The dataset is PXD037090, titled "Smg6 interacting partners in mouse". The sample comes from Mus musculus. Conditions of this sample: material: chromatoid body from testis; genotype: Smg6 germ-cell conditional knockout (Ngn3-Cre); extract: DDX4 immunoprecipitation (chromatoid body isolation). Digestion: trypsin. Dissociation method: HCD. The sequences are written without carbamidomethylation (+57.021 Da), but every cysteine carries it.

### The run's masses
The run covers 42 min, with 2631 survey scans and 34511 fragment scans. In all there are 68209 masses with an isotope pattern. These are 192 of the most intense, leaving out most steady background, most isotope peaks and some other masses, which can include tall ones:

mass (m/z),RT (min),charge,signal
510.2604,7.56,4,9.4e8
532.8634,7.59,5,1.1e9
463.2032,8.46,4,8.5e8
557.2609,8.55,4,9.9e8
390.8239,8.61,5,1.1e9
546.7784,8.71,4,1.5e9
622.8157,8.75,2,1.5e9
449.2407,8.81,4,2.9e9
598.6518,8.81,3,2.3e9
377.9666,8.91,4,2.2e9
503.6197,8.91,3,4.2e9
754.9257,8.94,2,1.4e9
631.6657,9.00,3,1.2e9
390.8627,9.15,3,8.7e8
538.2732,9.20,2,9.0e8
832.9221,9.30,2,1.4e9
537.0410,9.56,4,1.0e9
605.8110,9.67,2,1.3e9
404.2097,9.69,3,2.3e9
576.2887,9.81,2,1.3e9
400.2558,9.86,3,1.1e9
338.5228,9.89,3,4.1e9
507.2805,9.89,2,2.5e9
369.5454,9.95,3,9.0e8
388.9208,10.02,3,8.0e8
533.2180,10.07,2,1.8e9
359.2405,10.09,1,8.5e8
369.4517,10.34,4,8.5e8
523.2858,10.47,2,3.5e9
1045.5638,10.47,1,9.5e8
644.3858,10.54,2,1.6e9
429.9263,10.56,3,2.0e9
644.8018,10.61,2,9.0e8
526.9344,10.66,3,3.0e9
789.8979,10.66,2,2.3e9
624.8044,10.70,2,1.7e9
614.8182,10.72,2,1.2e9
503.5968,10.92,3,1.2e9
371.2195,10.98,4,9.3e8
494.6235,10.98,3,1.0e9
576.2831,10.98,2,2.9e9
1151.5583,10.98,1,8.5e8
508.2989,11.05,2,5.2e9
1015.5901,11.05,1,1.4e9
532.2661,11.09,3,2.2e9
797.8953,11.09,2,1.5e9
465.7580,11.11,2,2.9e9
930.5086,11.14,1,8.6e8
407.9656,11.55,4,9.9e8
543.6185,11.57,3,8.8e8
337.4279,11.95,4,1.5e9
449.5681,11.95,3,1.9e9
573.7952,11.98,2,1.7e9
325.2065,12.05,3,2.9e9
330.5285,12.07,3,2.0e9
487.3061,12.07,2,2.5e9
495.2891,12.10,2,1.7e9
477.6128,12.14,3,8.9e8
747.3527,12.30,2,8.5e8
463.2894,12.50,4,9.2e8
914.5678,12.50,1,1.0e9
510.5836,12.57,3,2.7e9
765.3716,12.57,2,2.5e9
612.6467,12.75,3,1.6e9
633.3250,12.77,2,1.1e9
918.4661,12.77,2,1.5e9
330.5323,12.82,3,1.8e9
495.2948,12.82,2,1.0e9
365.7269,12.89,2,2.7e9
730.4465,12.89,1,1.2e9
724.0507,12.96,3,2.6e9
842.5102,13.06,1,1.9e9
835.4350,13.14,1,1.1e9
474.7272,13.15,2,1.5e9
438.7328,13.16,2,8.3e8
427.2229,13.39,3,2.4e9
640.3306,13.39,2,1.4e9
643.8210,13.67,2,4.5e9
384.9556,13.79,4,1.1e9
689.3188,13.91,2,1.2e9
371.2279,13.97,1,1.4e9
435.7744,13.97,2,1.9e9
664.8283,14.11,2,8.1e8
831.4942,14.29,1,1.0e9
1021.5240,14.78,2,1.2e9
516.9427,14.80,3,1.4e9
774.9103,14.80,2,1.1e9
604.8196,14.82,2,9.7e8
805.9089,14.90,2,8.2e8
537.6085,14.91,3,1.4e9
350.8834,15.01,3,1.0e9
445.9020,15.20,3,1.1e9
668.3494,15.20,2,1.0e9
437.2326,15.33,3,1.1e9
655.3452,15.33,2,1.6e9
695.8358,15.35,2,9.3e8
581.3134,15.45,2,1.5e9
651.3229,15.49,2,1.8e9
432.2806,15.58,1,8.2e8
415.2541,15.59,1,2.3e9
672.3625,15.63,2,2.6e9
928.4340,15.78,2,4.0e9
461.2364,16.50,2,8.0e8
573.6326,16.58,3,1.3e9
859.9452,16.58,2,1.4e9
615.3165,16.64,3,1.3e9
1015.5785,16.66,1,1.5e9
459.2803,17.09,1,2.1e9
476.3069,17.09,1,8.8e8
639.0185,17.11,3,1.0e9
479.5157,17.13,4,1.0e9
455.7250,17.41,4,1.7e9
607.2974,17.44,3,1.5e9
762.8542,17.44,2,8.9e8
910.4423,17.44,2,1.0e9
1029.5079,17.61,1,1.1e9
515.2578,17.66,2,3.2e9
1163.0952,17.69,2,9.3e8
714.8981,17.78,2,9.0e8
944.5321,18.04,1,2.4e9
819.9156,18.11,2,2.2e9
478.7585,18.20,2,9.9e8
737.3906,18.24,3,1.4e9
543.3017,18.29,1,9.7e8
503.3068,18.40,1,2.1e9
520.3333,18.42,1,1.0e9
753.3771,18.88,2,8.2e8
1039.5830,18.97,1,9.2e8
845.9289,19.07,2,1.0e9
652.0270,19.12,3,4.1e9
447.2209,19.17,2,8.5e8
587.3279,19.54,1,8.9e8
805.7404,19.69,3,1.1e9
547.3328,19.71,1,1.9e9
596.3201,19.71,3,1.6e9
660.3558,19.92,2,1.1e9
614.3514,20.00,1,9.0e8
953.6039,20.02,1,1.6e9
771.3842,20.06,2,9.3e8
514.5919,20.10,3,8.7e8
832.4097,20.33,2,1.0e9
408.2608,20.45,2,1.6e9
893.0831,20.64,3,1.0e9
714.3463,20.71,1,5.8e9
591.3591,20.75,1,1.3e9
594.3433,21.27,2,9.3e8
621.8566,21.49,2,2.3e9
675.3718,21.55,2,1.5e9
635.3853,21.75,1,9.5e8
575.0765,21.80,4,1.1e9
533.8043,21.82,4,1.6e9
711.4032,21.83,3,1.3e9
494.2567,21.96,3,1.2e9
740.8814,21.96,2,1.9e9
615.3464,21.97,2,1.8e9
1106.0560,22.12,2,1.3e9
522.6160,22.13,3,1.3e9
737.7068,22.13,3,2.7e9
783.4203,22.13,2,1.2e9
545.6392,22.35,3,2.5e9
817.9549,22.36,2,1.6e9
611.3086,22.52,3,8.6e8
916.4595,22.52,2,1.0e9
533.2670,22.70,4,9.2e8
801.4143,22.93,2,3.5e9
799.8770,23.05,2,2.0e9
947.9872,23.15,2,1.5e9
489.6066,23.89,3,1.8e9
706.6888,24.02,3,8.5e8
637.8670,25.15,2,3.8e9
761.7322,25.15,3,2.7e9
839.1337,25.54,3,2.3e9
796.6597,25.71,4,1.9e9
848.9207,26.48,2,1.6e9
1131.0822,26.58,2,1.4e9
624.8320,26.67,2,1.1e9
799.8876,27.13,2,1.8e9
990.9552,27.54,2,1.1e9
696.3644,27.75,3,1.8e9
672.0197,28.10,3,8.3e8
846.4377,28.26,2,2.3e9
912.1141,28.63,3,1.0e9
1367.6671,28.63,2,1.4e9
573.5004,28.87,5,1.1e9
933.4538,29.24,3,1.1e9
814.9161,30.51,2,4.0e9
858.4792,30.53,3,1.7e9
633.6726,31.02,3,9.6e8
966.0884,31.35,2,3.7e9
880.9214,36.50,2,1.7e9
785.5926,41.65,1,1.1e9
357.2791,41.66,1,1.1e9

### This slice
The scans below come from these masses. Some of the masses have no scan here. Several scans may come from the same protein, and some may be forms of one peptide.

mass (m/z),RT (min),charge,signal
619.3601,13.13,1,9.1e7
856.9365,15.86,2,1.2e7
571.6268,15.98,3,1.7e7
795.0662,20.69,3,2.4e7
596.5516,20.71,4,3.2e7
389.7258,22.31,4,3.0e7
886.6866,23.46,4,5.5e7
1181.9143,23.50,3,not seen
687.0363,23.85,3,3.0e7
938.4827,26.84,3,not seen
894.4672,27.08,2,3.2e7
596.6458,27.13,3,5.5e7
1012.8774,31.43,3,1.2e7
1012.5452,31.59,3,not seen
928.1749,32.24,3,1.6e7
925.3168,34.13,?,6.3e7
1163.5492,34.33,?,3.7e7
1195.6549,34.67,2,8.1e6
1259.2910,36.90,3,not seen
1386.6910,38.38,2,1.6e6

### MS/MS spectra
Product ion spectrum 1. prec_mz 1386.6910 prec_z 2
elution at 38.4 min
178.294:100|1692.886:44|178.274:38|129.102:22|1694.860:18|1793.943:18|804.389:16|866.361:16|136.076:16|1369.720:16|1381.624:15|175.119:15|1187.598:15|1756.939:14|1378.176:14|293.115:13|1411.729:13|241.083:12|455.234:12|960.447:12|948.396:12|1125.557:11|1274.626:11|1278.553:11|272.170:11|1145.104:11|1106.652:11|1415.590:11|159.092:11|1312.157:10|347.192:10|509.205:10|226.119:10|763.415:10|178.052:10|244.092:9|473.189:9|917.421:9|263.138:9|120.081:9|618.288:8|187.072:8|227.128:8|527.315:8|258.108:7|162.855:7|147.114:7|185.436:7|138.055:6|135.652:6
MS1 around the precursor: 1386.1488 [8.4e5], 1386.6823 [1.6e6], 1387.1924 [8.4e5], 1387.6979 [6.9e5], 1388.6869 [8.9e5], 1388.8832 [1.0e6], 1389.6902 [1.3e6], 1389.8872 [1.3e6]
First choice: YVMDVEEITPAIVETFVNDFLAEK
Estimated confidence: 0.90
Source protein: Nucleoredoxin (Nxn, P97346)
Explained peaks: 120.081 is imm. F; 129.102 is y1-H2O+; 136.076 is imm. Y; 147.114 is y1+; 263.138 is b2+; 347.192 is y3+; 473.189 is int. DVEE; 509.205 is b4+; 866.361 is b7+; 1378.176 is precursor-NH3++; 1411.729 is y12+; 1692.886 is y15+; 1793.943 is y16+

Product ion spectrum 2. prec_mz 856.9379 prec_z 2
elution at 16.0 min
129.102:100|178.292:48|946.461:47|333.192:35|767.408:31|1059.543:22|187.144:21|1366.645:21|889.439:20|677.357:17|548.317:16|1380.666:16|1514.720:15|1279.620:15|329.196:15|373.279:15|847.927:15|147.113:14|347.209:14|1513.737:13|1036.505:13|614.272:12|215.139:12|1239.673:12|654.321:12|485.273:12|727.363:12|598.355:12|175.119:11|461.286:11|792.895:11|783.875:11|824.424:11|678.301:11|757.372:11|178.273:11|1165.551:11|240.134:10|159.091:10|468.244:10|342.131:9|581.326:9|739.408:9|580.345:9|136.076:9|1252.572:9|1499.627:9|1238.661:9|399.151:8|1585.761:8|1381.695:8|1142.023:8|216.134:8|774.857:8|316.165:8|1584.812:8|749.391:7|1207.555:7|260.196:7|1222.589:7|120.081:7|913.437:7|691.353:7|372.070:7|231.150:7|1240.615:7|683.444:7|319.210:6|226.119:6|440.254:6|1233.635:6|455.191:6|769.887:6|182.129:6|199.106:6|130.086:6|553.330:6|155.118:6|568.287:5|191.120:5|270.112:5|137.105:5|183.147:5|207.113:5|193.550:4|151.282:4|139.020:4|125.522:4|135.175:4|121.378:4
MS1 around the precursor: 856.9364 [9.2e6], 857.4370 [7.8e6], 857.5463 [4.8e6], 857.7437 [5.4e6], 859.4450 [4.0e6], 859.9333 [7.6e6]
First choice: KAFSGYLGPDESKWK
Estimated confidence: 0.99
Source protein: S-formylglutathione hydrolase (Esd, Q9R0P3)
Explained peaks: 120.081 is imm. F; 129.102 is y1-H2O+; 130.086 is y1-NH3+; 136.076 is imm. Y; 147.113 is y1+; 159.091 is imm. W; 182.129 is b2-H2O+; 216.134 is int. SK; 316.165 is y2-NH3+; 319.210 is a3+; 329.196 is b3-H2O+; 333.192 is y2+; 342.131 is int. PDE; 347.209 is b3+; 399.151 is int. GPDE; 455.191 is int. FSGY; 461.286 is y3+; 548.317 is y4+; 654.321 is b6+; 677.357 is y5+; 739.408 is a7+; 749.391 is b7-H2O+; 757.372 is y13++; 767.408 is b7+; 783.875 is b14++; 792.895 is y14++; 824.424 is b8+; 847.927 is precursor-H2O++; 889.439 is y7+; 946.461 is y8+; 1036.505 is b10+; 1059.543 is y9+; 1165.551 is b11+; 1222.589 is y10+; 1252.572 is b12+; 1279.620 is y11+; 1366.645 is y12+; 1380.666 is b13+; 1513.737 is y13+

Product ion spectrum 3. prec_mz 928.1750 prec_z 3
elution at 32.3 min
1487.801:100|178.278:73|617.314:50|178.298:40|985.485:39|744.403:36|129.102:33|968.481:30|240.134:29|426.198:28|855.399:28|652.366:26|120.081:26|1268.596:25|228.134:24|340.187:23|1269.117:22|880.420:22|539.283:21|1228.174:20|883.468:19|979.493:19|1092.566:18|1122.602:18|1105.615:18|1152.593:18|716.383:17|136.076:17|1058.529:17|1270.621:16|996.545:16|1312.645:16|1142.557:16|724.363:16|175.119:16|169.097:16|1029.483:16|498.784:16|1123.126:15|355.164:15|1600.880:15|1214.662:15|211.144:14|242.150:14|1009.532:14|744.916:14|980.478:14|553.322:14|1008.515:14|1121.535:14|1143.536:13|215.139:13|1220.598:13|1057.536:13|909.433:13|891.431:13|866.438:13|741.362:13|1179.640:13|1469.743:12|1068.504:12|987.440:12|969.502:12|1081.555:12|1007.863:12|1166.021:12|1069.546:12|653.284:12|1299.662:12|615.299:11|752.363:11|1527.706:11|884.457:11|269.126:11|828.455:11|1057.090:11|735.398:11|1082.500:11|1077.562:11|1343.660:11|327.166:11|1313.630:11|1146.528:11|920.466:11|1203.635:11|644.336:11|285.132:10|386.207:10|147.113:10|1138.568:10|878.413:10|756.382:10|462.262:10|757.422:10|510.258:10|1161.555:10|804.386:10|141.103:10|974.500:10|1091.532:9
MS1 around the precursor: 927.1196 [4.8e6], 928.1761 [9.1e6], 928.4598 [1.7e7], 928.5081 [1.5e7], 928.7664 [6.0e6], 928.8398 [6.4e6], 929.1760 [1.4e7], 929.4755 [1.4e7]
First choice: ADPAALMASLQLLPSPTPNLEIKYTK
Estimated confidence: 0.90
Source protein: Retinal dehydrogenase 2 (Aldh1a2, Q62148)
Explained peaks: 129.102 is y1-H2O+; 136.076 is imm. Y; 147.113 is y1+; 240.134 is int. PAA; 327.166 is a4+; 355.164 is b4+; 426.198 is b5+; 539.283 is b6+; 553.322 is y9++; 652.366 is y11++; 735.398 is y13-H2O++; 741.362 is b8+; 744.403 is y13++; 1057.090 is y19++; 1069.546 is b11+; 1105.615 is y9+; 1122.602 is y20++; 1214.662 is y22++; 1487.801 is y13+; 1600.880 is y14+

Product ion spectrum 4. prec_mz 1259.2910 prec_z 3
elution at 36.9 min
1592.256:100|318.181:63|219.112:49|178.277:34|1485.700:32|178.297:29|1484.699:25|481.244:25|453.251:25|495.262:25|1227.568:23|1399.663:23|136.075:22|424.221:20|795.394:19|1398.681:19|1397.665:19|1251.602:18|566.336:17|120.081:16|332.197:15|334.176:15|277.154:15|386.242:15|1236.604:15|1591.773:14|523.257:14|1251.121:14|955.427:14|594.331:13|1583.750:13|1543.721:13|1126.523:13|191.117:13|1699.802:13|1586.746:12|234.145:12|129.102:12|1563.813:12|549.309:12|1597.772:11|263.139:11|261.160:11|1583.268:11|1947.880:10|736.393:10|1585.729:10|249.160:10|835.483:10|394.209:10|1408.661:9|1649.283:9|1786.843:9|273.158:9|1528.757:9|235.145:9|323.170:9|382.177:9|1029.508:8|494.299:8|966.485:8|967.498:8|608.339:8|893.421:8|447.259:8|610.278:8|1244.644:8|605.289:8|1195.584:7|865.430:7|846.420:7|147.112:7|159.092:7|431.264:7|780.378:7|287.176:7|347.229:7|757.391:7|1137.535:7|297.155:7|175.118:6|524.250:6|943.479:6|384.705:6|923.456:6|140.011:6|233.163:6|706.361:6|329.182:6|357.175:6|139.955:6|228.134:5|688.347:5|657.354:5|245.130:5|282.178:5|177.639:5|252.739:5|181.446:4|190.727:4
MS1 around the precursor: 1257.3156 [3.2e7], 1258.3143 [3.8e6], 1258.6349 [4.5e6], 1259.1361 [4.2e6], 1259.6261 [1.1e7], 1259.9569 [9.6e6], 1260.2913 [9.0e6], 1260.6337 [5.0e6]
First choice: FAVYLPPQAESGKCPALYWLSGLTCTEQNFISK
Estimated confidence: 0.99
Source protein: S-formylglutathione hydrolase (Esd, Q9R0P3)
Explained peaks: 120.081 is imm. F; 129.102 is y1-H2O+; 136.075 is imm. Y; 147.112 is y1+; 159.092 is imm. W; 191.117 is a2+; 219.112 is b2+; 234.145 is y2+; 273.158 is int. SGK; 297.155 is int. PQA; 318.181 is b3+; 323.170 is int. PPQ; 334.176 is int. AVY; 347.229 is y3+; 394.209 is int. PPQA; 424.221 is y7-H2O++; 447.259 is int. AVYL; 453.251 is a4+; 481.244 is b4+; 494.299 is y4+; 566.336 is a5+; 594.331 is b5+; 605.289 is y10-H2O++; 608.339 is y5+; 610.278 is int. PPQAES; 736.393 is y6+; 865.430 is y7+; 966.485 is y8+; 1126.523 is y9+; 1227.568 is y10+; 1397.665 is y12+; 1484.699 is y13+; 1485.700 is y26-H2O++; 1583.268 is y28-NH3++; 1591.773 is y28++; 1597.772 is y14+; 1699.802 is b16-NH3+

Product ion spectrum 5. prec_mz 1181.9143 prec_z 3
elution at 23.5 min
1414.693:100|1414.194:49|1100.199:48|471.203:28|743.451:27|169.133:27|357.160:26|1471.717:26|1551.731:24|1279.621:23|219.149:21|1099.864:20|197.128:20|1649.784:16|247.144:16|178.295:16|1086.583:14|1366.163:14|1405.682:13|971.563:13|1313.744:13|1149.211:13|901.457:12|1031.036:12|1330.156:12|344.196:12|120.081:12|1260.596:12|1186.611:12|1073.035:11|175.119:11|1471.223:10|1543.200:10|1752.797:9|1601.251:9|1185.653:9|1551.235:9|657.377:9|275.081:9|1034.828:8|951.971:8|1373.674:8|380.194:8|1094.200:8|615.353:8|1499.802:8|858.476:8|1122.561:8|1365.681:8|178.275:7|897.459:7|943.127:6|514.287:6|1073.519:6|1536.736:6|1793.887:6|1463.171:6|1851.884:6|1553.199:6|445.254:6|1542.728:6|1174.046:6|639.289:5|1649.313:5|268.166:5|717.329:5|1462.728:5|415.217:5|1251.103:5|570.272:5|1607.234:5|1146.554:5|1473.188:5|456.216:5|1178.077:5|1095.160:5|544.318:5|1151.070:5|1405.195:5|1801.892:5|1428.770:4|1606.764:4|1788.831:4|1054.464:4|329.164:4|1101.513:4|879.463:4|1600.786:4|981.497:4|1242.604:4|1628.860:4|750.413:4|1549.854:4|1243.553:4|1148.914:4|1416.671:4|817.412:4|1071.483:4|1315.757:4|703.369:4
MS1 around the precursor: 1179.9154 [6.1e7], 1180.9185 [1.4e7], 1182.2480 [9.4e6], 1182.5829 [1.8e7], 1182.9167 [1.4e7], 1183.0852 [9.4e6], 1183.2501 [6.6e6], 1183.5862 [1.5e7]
First choice: VFPVCNPATGEQVCEVQEADKVDIDKAVQAAR
Estimated confidence: 0.99
Source protein: Retinal dehydrogenase 2 (Aldh1a2, Q62148)
Explained peaks: 120.081 is imm. F; 175.119 is y1+; 219.149 is a2+; 247.144 is b2+; 344.196 is b3+; 357.160 is int. PVC; 445.254 is y4+; 471.203 is int. PVCN; 544.318 is y5+; 615.353 is y6+; 639.289 is int. PVCNPA; 657.377 is y12++; 717.329 is b6+; 743.451 is y7+; 750.413 is y14++; 858.476 is y8+; 971.563 is y9+; 1073.035 is y19++; 1086.583 is y10+; 1099.864 is y30+++; 1100.199 is y30+++ 13C; 1122.561 is y20++; 1178.077 is y21-NH3++; 1185.653 is y11+; 1186.611 is y21++; 1242.604 is y22-NH3++; 1251.103 is y22++; 1279.621 is y23++; 1313.744 is y12+; 1330.156 is y24++; 1365.681 is y25++; 1405.195 is y26-H2O++; 1405.682 is y26-NH3++; 1414.194 is y26++; 1414.693 is y26++ 13C; 1428.770 is y13+; 1462.728 is y27-NH3++; 1471.223 is y27++; 1471.717 is y27++ 13C; 1499.802 is y14+; 1542.728 is y28-NH3++; 1551.235 is y28++; 1551.731 is y28++ 13C; 1600.786 is y29++; 1628.860 is y15+; 1649.313 is y30++; 1649.784 is b30++

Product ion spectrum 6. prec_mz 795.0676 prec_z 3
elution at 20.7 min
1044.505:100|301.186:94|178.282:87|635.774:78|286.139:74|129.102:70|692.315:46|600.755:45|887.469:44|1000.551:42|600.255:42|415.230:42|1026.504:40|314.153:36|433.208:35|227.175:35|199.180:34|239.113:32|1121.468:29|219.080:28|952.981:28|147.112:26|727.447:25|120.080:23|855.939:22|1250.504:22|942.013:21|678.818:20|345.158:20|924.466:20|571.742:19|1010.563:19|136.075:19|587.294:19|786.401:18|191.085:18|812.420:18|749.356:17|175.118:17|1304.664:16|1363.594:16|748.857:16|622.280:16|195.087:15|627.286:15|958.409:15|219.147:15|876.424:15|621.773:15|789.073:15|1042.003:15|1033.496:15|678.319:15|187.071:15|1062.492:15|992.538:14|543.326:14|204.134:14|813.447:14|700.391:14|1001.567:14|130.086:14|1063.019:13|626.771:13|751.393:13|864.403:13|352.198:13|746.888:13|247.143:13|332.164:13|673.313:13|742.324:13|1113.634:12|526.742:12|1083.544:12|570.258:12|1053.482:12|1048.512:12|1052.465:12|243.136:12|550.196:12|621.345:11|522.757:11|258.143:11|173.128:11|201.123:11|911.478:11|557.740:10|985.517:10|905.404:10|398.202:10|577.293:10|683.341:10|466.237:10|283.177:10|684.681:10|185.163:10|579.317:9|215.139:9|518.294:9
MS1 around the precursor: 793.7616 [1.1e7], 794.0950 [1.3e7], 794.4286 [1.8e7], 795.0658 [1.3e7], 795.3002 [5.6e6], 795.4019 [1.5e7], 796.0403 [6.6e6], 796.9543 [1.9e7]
First choice: MSIFGHSMGGHGALICALKNPGK
Estimated confidence: 0.99
Source protein: S-formylglutathione hydrolase (Esd, Q9R0P3)
Explained peaks: 120.080 is imm. F; 129.102 is y1-H2O+; 130.086 is y1-NH3+; 147.112 is y1+; 173.128 is int. SI-CO; 191.085 is a2+; 195.087 is int. GH; 199.180 is int. LI-CO; 201.123 is int. SI; 204.134 is y2+; 219.080 is b2+; 227.175 is int. LI; 283.177 is y3-H2O+; 301.186 is y3+; 314.153 is b3-H2O+; 332.164 is b3+; 345.158 is int. ICA; 398.202 is y4-NH3+; 415.230 is y4+; 543.326 is y5+; 571.742 is b11++; 600.255 is b12++; 600.755 is b12++ 13C; 621.345 is y12++; 626.771 is b13-H2O++; 635.774 is b13++; 673.313 is b6+; 684.681 is y20+++; 692.315 is b14++; 727.447 is y7+; 742.324 is b7-H2O+; 748.857 is b15++; 749.356 is b15++ 13C; 789.073 is precursor-H2O+++; 812.420 is y16++; 855.939 is y17++; 864.403 is b17++; 887.469 is y8+; 924.466 is y18++; 952.981 is y19++; 1000.551 is y9+; 1026.504 is y20++; 1033.496 is b20-NH3++; 1042.003 is b20++; 1113.634 is y10+

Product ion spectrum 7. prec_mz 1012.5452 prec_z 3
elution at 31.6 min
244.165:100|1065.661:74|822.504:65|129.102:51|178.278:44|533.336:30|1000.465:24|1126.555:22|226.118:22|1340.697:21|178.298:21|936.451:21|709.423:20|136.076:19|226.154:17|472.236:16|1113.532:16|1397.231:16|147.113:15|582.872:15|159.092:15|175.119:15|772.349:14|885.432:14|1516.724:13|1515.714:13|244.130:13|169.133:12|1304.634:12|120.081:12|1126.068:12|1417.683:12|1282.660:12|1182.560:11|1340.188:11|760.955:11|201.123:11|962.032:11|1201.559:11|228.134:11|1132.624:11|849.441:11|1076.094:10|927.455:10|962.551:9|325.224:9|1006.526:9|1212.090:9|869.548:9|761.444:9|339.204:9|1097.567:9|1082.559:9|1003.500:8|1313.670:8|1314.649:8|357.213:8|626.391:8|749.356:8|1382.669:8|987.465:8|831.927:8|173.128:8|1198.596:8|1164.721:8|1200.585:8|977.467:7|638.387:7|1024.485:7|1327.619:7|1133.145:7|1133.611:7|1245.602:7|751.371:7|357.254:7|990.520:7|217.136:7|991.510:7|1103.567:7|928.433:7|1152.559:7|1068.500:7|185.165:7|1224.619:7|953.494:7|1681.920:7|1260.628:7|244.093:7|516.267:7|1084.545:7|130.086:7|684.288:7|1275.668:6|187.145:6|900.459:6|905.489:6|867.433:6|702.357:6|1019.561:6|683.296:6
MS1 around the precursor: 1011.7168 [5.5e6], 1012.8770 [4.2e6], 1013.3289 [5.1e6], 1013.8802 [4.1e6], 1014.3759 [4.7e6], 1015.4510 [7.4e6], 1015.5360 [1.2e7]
First choice: DKLDGNELDLSLSDLNEVPVKELAALPK
Estimated confidence: 0.99
Source protein: Leucine-rich repeat-containing protein 59 (Lrrc59, Q922Q8)
Explained peaks: 129.102 is y1-H2O+; 130.086 is y1-NH3+; 147.113 is y1+; 173.128 is int. LS-CO; 201.123 is int. LS; 226.118 is b2-H2O+; 226.154 is y2-H2O+; 228.134 is int. LN; 244.093 is int. NE; 244.130 is b2+; 244.165 is y2+; 325.224 is int. PVK; 339.204 is b3-H2O+; 357.213 is b3+; 357.254 is y3+; 472.236 is b4+; 533.336 is y10++; 582.872 is y11++; 638.387 is y12-H2O++; 749.356 is b14-H2O++; 760.955 is y14++; 772.349 is b7+; 867.433 is b8-H2O+; 869.548 is y8+; 885.432 is b8+; 927.455 is b17-H2O++; 936.451 is b17++; 962.032 is y18++; 977.467 is b18-NH3++; 1000.465 is b9+; 1006.526 is precursor-H2O+++; 1065.661 is y10+; 1076.094 is y20++; 1113.532 is b10+; 1132.624 is y21++; 1164.721 is y11+; 1182.560 is b11-H2O+; 1200.585 is b11+; 1260.628 is b23-NH3++; 1313.670 is b12+; 1340.188 is b25++; 1340.697 is b25++ 13C; 1382.669 is b13-H2O+; 1515.714 is b14+; 1516.724 is b14+ 13C

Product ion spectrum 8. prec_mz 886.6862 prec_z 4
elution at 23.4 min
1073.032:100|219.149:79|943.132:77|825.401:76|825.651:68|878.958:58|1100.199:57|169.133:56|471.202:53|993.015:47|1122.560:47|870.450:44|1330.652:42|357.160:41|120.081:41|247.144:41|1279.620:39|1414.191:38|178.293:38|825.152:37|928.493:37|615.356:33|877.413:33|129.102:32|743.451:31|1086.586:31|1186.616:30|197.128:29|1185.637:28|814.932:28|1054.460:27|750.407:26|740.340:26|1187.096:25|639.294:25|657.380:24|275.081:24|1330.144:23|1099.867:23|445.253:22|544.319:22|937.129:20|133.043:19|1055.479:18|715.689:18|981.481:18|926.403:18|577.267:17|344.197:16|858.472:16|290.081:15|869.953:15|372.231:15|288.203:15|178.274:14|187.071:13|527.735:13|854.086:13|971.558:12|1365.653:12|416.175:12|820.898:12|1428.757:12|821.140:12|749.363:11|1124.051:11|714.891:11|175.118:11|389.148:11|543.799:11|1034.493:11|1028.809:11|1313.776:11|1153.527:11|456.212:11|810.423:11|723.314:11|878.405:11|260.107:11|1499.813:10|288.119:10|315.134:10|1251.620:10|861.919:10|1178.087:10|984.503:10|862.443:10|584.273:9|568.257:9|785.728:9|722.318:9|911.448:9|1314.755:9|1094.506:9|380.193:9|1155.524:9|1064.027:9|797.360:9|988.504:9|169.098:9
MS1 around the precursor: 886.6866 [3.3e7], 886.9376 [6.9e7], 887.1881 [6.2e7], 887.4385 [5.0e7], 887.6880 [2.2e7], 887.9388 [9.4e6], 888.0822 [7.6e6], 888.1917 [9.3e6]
The same neutral mass as scan 5, in a different charge state and at about the same time. Shared peaks include that scan's y19++, y20++, y21++, y23++, y24++, y25++, y26++ and y30+++.
First choice: VFPVCNPATGEQVCEVQEADKVDIDKAVQAAR
Estimated confidence: 0.99
Source protein: Retinal dehydrogenase 2 (Aldh1a2, Q62148)
Explained peaks: 120.081 is imm. F; 133.043 is imm. C(cam); 169.098 is int. PA; 169.133 is int. PV-CO; 175.118 is y1+; 187.071 is int. GE; 197.128 is int. PV; 219.149 is a2+; 247.144 is b2+; 260.107 is int. VC; 275.081 is int. CN; 288.119 is int. TGE; 290.081 is int. CE; 344.197 is b3+; 357.160 is int. PVC; 372.231 is y7++; 389.148 is int. VCE; 416.175 is int. TGEQ; 445.253 is y4+; 471.202 is int. PVCN; 543.799 is y10++; 544.319 is y5+; 568.257 is int. PVCNP; 615.356 is y6+; 639.294 is int. PVCNPA; 657.380 is y12++; 714.891 is y13++; 715.689 is y19+++; 743.451 is y7+; 750.407 is y14++; 797.360 is b7-NH3+; 814.932 is y15++; 825.152 is y30++++; 825.401 is y30++++ 13C; 825.651 is y30++++ 13C2; 858.472 is y8+; 861.919 is y31++++; 869.953 is y16-H2O++; 870.450 is y16-NH3++; 878.958 is y16++; 928.493 is y17++; 943.132 is y26+++; 971.558 is y9+; 984.503 is y18-NH3++; 993.015 is y18++; 1034.493 is y28+++; 1064.027 is y19-H2O++; 1073.032 is y19++; 1086.586 is y10+; 1099.867 is y30+++; 1100.199 is b30+++; 1122.560 is y20++; 1155.524 is b11-NH3+; 1178.087 is y21-NH3++; 1185.637 is y11+; 1186.616 is y21++; 1279.620 is y23++; 1330.144 is y24++; 1330.652 is y24++ 13C; 1365.653 is y25++; 1414.191 is y26++; 1428.757 is y13+; 1499.813 is y14+

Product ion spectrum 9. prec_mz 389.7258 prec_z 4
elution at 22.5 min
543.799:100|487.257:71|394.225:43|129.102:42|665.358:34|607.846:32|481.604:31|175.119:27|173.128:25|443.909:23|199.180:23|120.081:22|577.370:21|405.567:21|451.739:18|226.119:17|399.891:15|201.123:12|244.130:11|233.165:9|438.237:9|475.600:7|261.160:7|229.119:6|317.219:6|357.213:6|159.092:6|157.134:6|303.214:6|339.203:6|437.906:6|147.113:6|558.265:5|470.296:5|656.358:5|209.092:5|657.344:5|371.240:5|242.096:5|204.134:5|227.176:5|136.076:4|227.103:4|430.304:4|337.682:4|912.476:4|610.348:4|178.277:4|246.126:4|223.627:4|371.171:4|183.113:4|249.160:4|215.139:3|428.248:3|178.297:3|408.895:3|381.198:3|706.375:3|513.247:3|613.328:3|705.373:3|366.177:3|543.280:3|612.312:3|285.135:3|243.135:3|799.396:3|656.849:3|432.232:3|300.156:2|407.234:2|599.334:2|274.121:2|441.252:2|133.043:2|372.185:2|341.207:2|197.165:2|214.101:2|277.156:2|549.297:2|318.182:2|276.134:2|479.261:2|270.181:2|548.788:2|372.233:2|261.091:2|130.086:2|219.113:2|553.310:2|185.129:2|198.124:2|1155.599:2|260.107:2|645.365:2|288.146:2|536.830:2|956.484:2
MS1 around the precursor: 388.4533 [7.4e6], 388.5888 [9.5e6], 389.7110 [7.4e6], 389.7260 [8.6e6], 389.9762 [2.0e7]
First choice: LLDKLADLVERDR
Estimated confidence: 0.99
Source protein: Retinal dehydrogenase 2 (Aldh1a2, Q62148)
Explained peaks: 157.134 is int. LA-CO; 175.119 is y1+; 185.129 is int. LA; 199.180 is a2+; 201.123 is int. LD-CO; 223.627 is y3++; 227.176 is b2+; 229.119 is int. LD; 244.130 is int. DK; 288.146 is y4++; 300.156 is int. LAD; 337.682 is y5++; 357.213 is int. LDK; 394.225 is y6++; 405.567 is y10+++; 428.248 is int. DKLA; 443.909 is y11+++; 451.739 is y7++; 470.296 is b4+; 481.604 is y12+++; 487.257 is y8++; 543.799 is y9++; 558.265 is y4-NH3+; 599.334 is y10-NH3++; 607.846 is y10++; 656.849 is y11-NH3++; 665.358 is y11++; 956.484 is y8-NH3+

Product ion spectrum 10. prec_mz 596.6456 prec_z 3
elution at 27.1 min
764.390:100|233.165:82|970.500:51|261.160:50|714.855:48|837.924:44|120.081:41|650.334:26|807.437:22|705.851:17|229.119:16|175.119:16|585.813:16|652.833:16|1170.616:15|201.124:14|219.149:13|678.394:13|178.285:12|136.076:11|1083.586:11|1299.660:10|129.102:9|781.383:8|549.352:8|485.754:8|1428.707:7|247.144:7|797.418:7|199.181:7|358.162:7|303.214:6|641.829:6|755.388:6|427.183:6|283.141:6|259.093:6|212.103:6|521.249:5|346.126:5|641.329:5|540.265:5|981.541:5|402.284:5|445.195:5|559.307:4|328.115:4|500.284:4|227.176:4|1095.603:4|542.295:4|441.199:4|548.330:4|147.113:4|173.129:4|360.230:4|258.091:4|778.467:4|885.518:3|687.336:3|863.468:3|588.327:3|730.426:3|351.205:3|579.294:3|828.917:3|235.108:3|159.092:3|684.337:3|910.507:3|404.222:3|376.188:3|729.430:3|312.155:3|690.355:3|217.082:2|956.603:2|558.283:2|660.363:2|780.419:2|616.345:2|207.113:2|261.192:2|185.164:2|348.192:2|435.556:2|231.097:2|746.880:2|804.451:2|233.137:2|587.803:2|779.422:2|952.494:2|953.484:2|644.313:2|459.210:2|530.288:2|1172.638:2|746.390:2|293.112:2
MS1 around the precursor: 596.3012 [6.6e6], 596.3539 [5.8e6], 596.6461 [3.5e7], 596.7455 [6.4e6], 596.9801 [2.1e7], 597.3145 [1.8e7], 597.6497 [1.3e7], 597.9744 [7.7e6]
First choice: IFVEESIYEEFVKR
Estimated confidence: 0.99
Source protein: Retinal dehydrogenase 2 (Aldh1a2, Q62148)
Explained peaks: 120.081 is imm. F; 136.076 is imm. Y; 173.129 is int. SI-CO; 175.119 is y1+; 201.124 is int. SI; 217.082 is int. ES; 219.149 is int. FV-CO; 229.119 is int. VE; 231.097 is int. EE-CO; 233.165 is a2+; 247.144 is int. FV; 259.093 is int. EE; 261.160 is b2+; 293.112 is int. YE; 303.214 is y2+; 328.115 is int. EES-H2O; 346.126 is int. EES; 358.162 is int. VEE; 360.230 is b3+; 376.188 is int. FVE; 402.284 is y3+; 404.222 is y6++; 445.195 is int. VEES; 459.210 is int. EESI; 485.754 is y7++; 542.295 is y8++; 549.352 is y4+; 585.813 is y9++; 641.329 is y10-H2O++; 641.829 is y10-H2O++ 13C; 650.334 is y10++; 678.394 is y5+; 687.336 is b6-H2O+; 705.851 is y11-H2O++; 714.855 is y11++; 755.388 is y12-H2O++; 764.390 is y12++; 807.437 is y6+; 828.917 is y13-H2O++; 837.924 is y13++; 952.494 is y7-H2O+; 970.500 is y7+; 1083.586 is y8+; 1170.616 is y9+; 1299.660 is y10+; 1428.707 is y11+

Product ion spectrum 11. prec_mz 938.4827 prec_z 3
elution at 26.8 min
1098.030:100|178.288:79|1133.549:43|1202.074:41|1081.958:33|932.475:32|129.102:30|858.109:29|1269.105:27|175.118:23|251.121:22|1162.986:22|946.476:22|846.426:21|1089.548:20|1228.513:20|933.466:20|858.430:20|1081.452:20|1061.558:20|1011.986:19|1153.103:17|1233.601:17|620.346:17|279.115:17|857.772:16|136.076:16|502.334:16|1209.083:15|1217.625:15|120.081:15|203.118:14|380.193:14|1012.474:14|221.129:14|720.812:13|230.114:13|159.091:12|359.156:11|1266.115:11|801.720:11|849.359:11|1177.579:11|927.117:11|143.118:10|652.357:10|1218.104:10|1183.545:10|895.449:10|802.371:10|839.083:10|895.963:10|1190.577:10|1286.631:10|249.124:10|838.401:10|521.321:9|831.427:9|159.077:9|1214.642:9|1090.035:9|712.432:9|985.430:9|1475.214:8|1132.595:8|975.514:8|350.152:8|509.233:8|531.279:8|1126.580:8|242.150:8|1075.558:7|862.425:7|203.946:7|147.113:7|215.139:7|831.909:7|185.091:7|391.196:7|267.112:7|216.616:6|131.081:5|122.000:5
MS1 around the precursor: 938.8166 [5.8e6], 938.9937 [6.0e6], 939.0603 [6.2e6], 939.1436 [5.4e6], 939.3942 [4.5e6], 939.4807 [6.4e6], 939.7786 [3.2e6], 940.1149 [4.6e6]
First choice: EIHEQFLQKLEDLESKNDDLLTR
Estimated confidence: 0.90
Source protein: RIKEN cDNA 1700013H16 gene (1700013H16Rik, Q9DAC5)
Explained peaks: 120.081 is imm. F; 175.118 is y1+; 215.139 is a2+; 380.193 is b3+; 502.334 is y4+; 509.233 is b4+; 531.279 is y9++; 846.426 is y7+; 857.772 is y21+++; 858.109 is y21+++ 13C; 932.475 is precursor-H2O+++; 1061.558 is y9+; 1090.035 is b18-H2O++; 1153.103 is y19++; 1217.625 is y20++

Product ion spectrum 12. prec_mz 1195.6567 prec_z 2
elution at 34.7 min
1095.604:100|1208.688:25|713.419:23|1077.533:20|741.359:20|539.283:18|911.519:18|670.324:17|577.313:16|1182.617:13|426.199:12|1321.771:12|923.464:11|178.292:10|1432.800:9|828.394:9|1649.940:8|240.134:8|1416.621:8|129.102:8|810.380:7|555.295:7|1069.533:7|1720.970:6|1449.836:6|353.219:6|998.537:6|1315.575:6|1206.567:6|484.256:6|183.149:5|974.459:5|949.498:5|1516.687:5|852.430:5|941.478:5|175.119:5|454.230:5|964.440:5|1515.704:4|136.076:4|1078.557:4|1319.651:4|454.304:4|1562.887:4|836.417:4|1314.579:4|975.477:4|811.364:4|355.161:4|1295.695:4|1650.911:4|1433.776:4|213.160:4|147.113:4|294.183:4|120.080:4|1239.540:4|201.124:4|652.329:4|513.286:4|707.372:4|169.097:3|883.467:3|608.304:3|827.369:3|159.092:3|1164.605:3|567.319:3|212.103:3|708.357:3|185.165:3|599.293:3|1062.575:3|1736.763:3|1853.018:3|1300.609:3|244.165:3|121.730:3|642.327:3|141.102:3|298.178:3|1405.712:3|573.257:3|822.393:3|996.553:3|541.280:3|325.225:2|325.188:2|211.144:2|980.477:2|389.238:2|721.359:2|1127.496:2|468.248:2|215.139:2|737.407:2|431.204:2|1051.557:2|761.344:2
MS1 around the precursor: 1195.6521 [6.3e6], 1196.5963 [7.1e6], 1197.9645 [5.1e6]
Relative to scan 3, the neutral mass is about 392.20 Da lighter. The peaks in common include that scan's b4+, b5+, b6+, b8+, b11+ and y1+. Shifted by that mass: scan 3's y9+ to 713.419 (y6+ here), y13+ to 1095.604 (y10+ here), y14+ to 1208.688 (y11+ here).
First choice: ADPAALMASLQLLPSPTPNLEIK
Estimated confidence: 0.99
Source protein: Retinal dehydrogenase 2 (Aldh1a2, Q62148)
Explained peaks: 129.102 is y1-H2O+; 141.102 is int. PA-CO; 147.113 is y1+; 169.097 is int. PA; 183.149 is int. LP-CO; 201.124 is int. SL; 211.144 is int. LP; 212.103 is int. PN; 240.134 is int. PAA; 298.178 is int. LPS; 325.188 is int. PNL; 353.219 is int. PAAL; 355.161 is b4+; 389.238 is y3+; 426.199 is b5+; 454.230 is int. PNLE; 484.256 is int. PAALM; 539.283 is b6+; 555.295 is int. PAALMA; 642.327 is a7+; 652.329 is int. PTPNLE; 670.324 is b7+; 713.419 is y6+; 741.359 is b8+; 810.380 is b9-H2O+; 828.394 is b9+; 911.519 is y8+; 923.464 is b10-H2O+; 941.478 is b10+; 1069.533 is b11+; 1095.604 is y10+; 1164.605 is b12-H2O+; 1182.617 is b12+; 1208.688 is y11+; 1295.695 is b13+; 1321.771 is y12+; 1432.800 is y13-NH3+; 1449.836 is y13+; 1649.940 is y15+; 1720.970 is y16+

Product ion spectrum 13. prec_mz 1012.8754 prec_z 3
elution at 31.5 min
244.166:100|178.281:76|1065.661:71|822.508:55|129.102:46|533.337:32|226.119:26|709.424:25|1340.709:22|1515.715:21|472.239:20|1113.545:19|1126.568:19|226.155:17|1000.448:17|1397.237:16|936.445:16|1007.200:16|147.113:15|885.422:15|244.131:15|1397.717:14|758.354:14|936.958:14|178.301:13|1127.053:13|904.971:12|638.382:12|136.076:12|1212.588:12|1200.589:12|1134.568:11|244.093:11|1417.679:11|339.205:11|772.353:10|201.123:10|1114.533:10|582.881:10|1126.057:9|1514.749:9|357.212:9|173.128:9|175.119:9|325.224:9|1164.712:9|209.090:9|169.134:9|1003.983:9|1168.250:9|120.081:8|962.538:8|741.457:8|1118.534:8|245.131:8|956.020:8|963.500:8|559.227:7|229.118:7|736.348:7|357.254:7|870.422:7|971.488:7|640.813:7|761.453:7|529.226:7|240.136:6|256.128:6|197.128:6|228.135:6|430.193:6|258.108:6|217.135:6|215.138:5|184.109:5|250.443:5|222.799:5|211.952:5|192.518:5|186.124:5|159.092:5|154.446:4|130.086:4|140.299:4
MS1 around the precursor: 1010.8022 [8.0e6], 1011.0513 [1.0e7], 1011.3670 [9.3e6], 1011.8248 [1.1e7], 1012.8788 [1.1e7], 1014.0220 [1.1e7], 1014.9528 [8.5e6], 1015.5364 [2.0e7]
Relative to scan 7, the neutral mass is about 0.99 Da heavier. Shared peaks include scan 7's b14+, y1+, y2+, y3+, y10+, y10++, y11+ and y11++. Moved by the same mass, divided by the ion's charge: scan 7's y14++ to 761.453, y18++ to 962.538.
First choice: DKLDGNELDLSLSDLN[+0.9840]EVPVKELAALPK
Estimated confidence: 0.85
Source protein: Leucine-rich repeat-containing protein 59 (Lrrc59, Q922Q8)
Explained peaks: 129.102 is y1-H2O+; 130.086 is y1-NH3+; 147.113 is y1+; 169.134 is int. VP-CO; 173.128 is int. LS-CO; 197.128 is int. VP; 201.123 is int. LS; 226.119 is b2-H2O+; 226.155 is y2-H2O+; 229.118 is int. LD; 244.093 is int. NE; 244.131 is b2+; 244.166 is y2+; 256.128 is b5-H2O++; 325.224 is int. PVK; 339.205 is b3-H2O+; 357.212 is b3+; 357.254 is y3+; 472.239 is b4+; 533.337 is y10++; 582.881 is y11++; 638.382 is y12-H2O++; 741.457 is y7+; 758.354 is b14++; 761.453 is y14++; 772.353 is b7+; 885.422 is b8+; 962.538 is y18++; 1000.448 is b9+; 1007.200 is precursor-NH3+++; 1065.661 is y10+; 1113.545 is b10+; 1164.712 is y11+; 1200.589 is b11+; 1340.709 is y25++; 1397.237 is b26++; 1515.715 is b14+

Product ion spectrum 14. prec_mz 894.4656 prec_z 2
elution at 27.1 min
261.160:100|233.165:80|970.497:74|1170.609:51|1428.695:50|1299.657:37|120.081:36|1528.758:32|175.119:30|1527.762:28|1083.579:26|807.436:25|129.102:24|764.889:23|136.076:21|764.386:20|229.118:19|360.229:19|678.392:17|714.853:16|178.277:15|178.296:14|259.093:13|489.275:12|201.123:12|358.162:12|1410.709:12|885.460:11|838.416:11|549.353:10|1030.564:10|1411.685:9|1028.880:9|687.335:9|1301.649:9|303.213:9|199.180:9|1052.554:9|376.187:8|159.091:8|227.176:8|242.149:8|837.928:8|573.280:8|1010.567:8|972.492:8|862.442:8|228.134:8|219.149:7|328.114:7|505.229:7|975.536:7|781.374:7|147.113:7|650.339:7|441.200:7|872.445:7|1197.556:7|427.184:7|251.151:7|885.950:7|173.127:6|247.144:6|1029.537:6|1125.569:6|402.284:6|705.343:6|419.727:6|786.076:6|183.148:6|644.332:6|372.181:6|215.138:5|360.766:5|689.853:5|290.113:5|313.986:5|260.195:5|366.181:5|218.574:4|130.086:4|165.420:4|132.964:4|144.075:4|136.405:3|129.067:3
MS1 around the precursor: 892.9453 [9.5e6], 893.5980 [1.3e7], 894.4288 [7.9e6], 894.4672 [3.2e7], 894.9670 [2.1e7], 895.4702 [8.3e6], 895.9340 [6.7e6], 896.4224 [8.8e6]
The same neutral mass as scan 10, at another charge and at about the same time. The peaks in common include scan 10's y8+, y9+, y10+, y10++, y11+, y11++, y12++ and y13++.
First choice: IFVEESIYEEFVKR
Estimated confidence: 0.99
Source protein: Retinal dehydrogenase 2 (Aldh1a2, Q62148)
Explained peaks: 120.081 is imm. F; 136.076 is imm. Y; 173.127 is int. SI-CO; 175.119 is y1+; 201.123 is int. SI; 219.149 is int. FV-CO; 229.118 is int. VE; 233.165 is a2+; 247.144 is int. FV; 259.093 is int. EE; 261.160 is b2+; 303.213 is y2+; 358.162 is int. VEE; 360.229 is b3+; 376.187 is int. FVE; 402.284 is y3+; 489.275 is b4+; 505.229 is int. FVEE; 549.353 is y4+; 650.339 is y10++; 678.392 is y5+; 687.335 is b6-H2O+; 705.343 is b6+; 714.853 is y11++; 764.386 is y12++; 764.889 is y12++ 13C; 807.436 is y6+; 837.928 is y13++; 885.460 is precursor-H2O++; 885.950 is precursor-NH3++; 970.497 is y7+; 1083.579 is y8+; 1170.609 is y9+; 1299.657 is y10+; 1410.709 is y11-H2O+; 1411.685 is y11-NH3+; 1428.695 is y11+; 1527.762 is y12+; 1528.758 is y12+ 13C

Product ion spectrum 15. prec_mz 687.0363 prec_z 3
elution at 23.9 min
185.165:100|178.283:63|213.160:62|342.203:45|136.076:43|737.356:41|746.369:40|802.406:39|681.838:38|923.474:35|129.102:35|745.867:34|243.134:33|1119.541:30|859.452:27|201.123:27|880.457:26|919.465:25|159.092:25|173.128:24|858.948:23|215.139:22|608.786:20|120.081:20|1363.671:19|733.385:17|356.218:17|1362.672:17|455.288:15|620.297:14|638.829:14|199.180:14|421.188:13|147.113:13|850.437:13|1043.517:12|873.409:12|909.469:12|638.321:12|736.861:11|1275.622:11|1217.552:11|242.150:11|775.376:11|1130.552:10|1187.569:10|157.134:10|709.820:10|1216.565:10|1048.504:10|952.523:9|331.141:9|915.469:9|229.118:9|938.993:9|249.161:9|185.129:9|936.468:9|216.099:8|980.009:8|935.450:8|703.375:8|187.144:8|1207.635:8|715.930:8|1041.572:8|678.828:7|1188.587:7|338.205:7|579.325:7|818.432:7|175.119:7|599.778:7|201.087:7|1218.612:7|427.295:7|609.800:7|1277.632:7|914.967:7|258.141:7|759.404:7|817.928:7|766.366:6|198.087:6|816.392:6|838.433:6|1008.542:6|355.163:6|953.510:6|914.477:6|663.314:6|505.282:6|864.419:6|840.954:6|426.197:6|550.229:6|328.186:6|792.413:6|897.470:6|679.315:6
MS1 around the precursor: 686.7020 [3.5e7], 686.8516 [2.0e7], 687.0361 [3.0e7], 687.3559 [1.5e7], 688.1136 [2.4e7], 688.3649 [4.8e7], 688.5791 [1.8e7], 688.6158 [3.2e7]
First choice: VLELIQSGVAEGAKLECGGK selected as M+1
Estimated confidence: 0.99
Source protein: Retinal dehydrogenase 2 (Aldh1a2, Q62148)
Explained peaks: 129.102 is y1-H2O+; 147.113 is y1+; 185.165 is a2+; 198.087 is int. QS-H2O; 201.087 is int. AE; 213.160 is b2+; 215.139 is int. LE-CO; 216.099 is int. QS; 242.150 is int. IQ; 243.134 is int. LE; 338.205 is int. LEL-H2O; 342.203 is b3+; 356.218 is int. LEL; 421.188 is y4+; 455.288 is b4+; 550.229 is y5+; 609.800 is y12++; 638.321 is y13++; 638.829 is y13++ 13C; 663.314 is y6+; 681.838 is y14++; 736.861 is y15-H2O++; 737.356 is y15-NH3++; 745.867 is y15++; 746.369 is y15++ 13C; 802.406 is y16++; 850.437 is y17-NH3++; 858.948 is y17++; 859.452 is y17++ 13C; 914.477 is y18-H2O++; 914.967 is y18-NH3++; 915.469 is y18-NH3++ 13C; 919.465 is y9+; 923.474 is y18++; 980.009 is y19++; 1048.504 is y10+; 1119.541 is y11+; 1218.612 is y12+; 1275.622 is y13+; 1362.672 is y14+; 1363.671 is y14+ 13C

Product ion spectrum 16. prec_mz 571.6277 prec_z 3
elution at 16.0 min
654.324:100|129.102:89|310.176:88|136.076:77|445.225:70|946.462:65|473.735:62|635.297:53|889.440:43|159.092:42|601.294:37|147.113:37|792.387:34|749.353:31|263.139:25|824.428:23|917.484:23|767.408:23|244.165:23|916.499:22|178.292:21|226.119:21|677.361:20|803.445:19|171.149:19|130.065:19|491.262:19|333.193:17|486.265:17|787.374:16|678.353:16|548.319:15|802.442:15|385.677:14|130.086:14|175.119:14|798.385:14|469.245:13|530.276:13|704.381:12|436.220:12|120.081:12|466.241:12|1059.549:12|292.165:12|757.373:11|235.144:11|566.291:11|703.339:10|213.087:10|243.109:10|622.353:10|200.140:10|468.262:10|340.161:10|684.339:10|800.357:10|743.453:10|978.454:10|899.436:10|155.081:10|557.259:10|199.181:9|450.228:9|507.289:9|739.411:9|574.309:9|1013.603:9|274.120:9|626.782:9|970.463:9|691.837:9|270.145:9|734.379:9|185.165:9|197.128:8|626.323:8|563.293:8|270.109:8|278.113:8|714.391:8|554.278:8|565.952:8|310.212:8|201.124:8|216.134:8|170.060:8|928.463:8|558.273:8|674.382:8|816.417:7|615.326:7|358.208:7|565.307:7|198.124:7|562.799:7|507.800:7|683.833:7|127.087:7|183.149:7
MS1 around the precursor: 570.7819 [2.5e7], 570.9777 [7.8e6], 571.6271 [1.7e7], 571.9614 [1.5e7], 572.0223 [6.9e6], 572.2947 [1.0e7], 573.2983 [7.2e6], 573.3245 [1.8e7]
Same neutral mass as scan 2, in a different charge state and at about the same time. Recurring here: scan 2's y1+, y2+, y4+, y5+, y7+, y8+, y9+ and y13++.
First choice: KAFSGYLGPDESKWK
Estimated confidence: 0.99
Source protein: S-formylglutathione hydrolase (Esd, Q9R0P3)
Explained peaks: 120.081 is imm. F; 127.087 is int. GP-CO; 129.102 is y1-H2O+; 130.086 is y1-NH3+; 136.076 is imm. Y; 147.113 is y1+; 155.081 is int. GP; 159.092 is imm. W; 198.124 is int. SK-H2O; 200.140 is b2+; 213.087 is int. PD; 216.134 is int. SK; 270.109 is int. GPD; 333.193 is y2+; 436.220 is y7-H2O++; 445.225 is y7++; 473.735 is y8++; 491.262 is b5+; 530.276 is y9++; 548.319 is y4+; 557.259 is int. PDESK; 565.952 is precursor-NH3+++; 566.291 is precursor-NH3+++ 13C; 654.324 is b6+; 677.361 is y5+; 683.833 is y12++; 684.339 is y12++ 13C; 739.411 is a7+; 757.373 is y13++; 767.408 is b7+; 792.387 is y6+; 824.428 is b8+; 889.440 is y7+; 946.462 is y8+; 1059.549 is y9+

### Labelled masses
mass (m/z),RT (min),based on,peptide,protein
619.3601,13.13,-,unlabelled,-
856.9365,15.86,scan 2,KAFSGYLGPDESKWK,Esd
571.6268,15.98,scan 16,KAFSGYLGPDESKWK,Esd
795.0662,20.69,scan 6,MSIFGHSMGGHGALICALKNPGK,Esd
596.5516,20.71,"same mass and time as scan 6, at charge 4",MSIFGHSMGGHGALICALKNPGK,Esd
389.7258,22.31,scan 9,LLDKLADLVERDR,Aldh1a2
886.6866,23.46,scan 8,VFPVCNPATGEQVCEVQEADKVDIDKAVQAAR,Aldh1a2
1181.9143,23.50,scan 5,VFPVCNPATGEQVCEVQEADKVDIDKAVQAAR,Aldh1a2
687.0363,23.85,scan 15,VLELIQSGVAEGAKLECGGK selected as M+1,Aldh1a2
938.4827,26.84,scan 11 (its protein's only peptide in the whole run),EIHEQFLQKLEDLESKNDDLLTR,RIKEN cDNA 1700013H16 gene (Q9DAC5) (rests on one peptide)
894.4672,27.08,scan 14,IFVEESIYEEFVKR,Aldh1a2
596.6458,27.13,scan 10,IFVEESIYEEFVKR,Aldh1a2
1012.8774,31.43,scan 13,DKLDGNELDLSLSDLN[+0.9840]EVPVKELAALPK,Lrrc59
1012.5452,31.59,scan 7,DKLDGNELDLSLSDLNEVPVKELAALPK,Lrrc59
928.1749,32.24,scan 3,ADPAALMASLQLLPSPTPNLEIKYTK,Aldh1a2
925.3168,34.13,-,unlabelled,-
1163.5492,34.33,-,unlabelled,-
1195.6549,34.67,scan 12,ADPAALMASLQLLPSPTPNLEIK,Aldh1a2
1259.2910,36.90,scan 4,FAVYLPPQAESGKCPALYWLSGLTCTEQNFISK,Esd
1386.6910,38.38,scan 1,YVMDVEEITPAIVETFVNDFLAEK,Nxn

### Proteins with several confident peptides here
- Scans 2, 4, 6 and 16: 3 peptides of S-formylglutathione hydrolase (Esd, Q9R0P3). These scans cover residues 32-64, 143-165 and 186-200 of its 282 residues.
- Scans 3, 5, 8, 9, 10, 12, 14 and 15: 6 peptides of Retinal dehydrogenase 2 (Aldh1a2, Q62148). These scans cover residues 14-39, 54-85, 105-117, 326-339 and 371-390 of its 518 residues.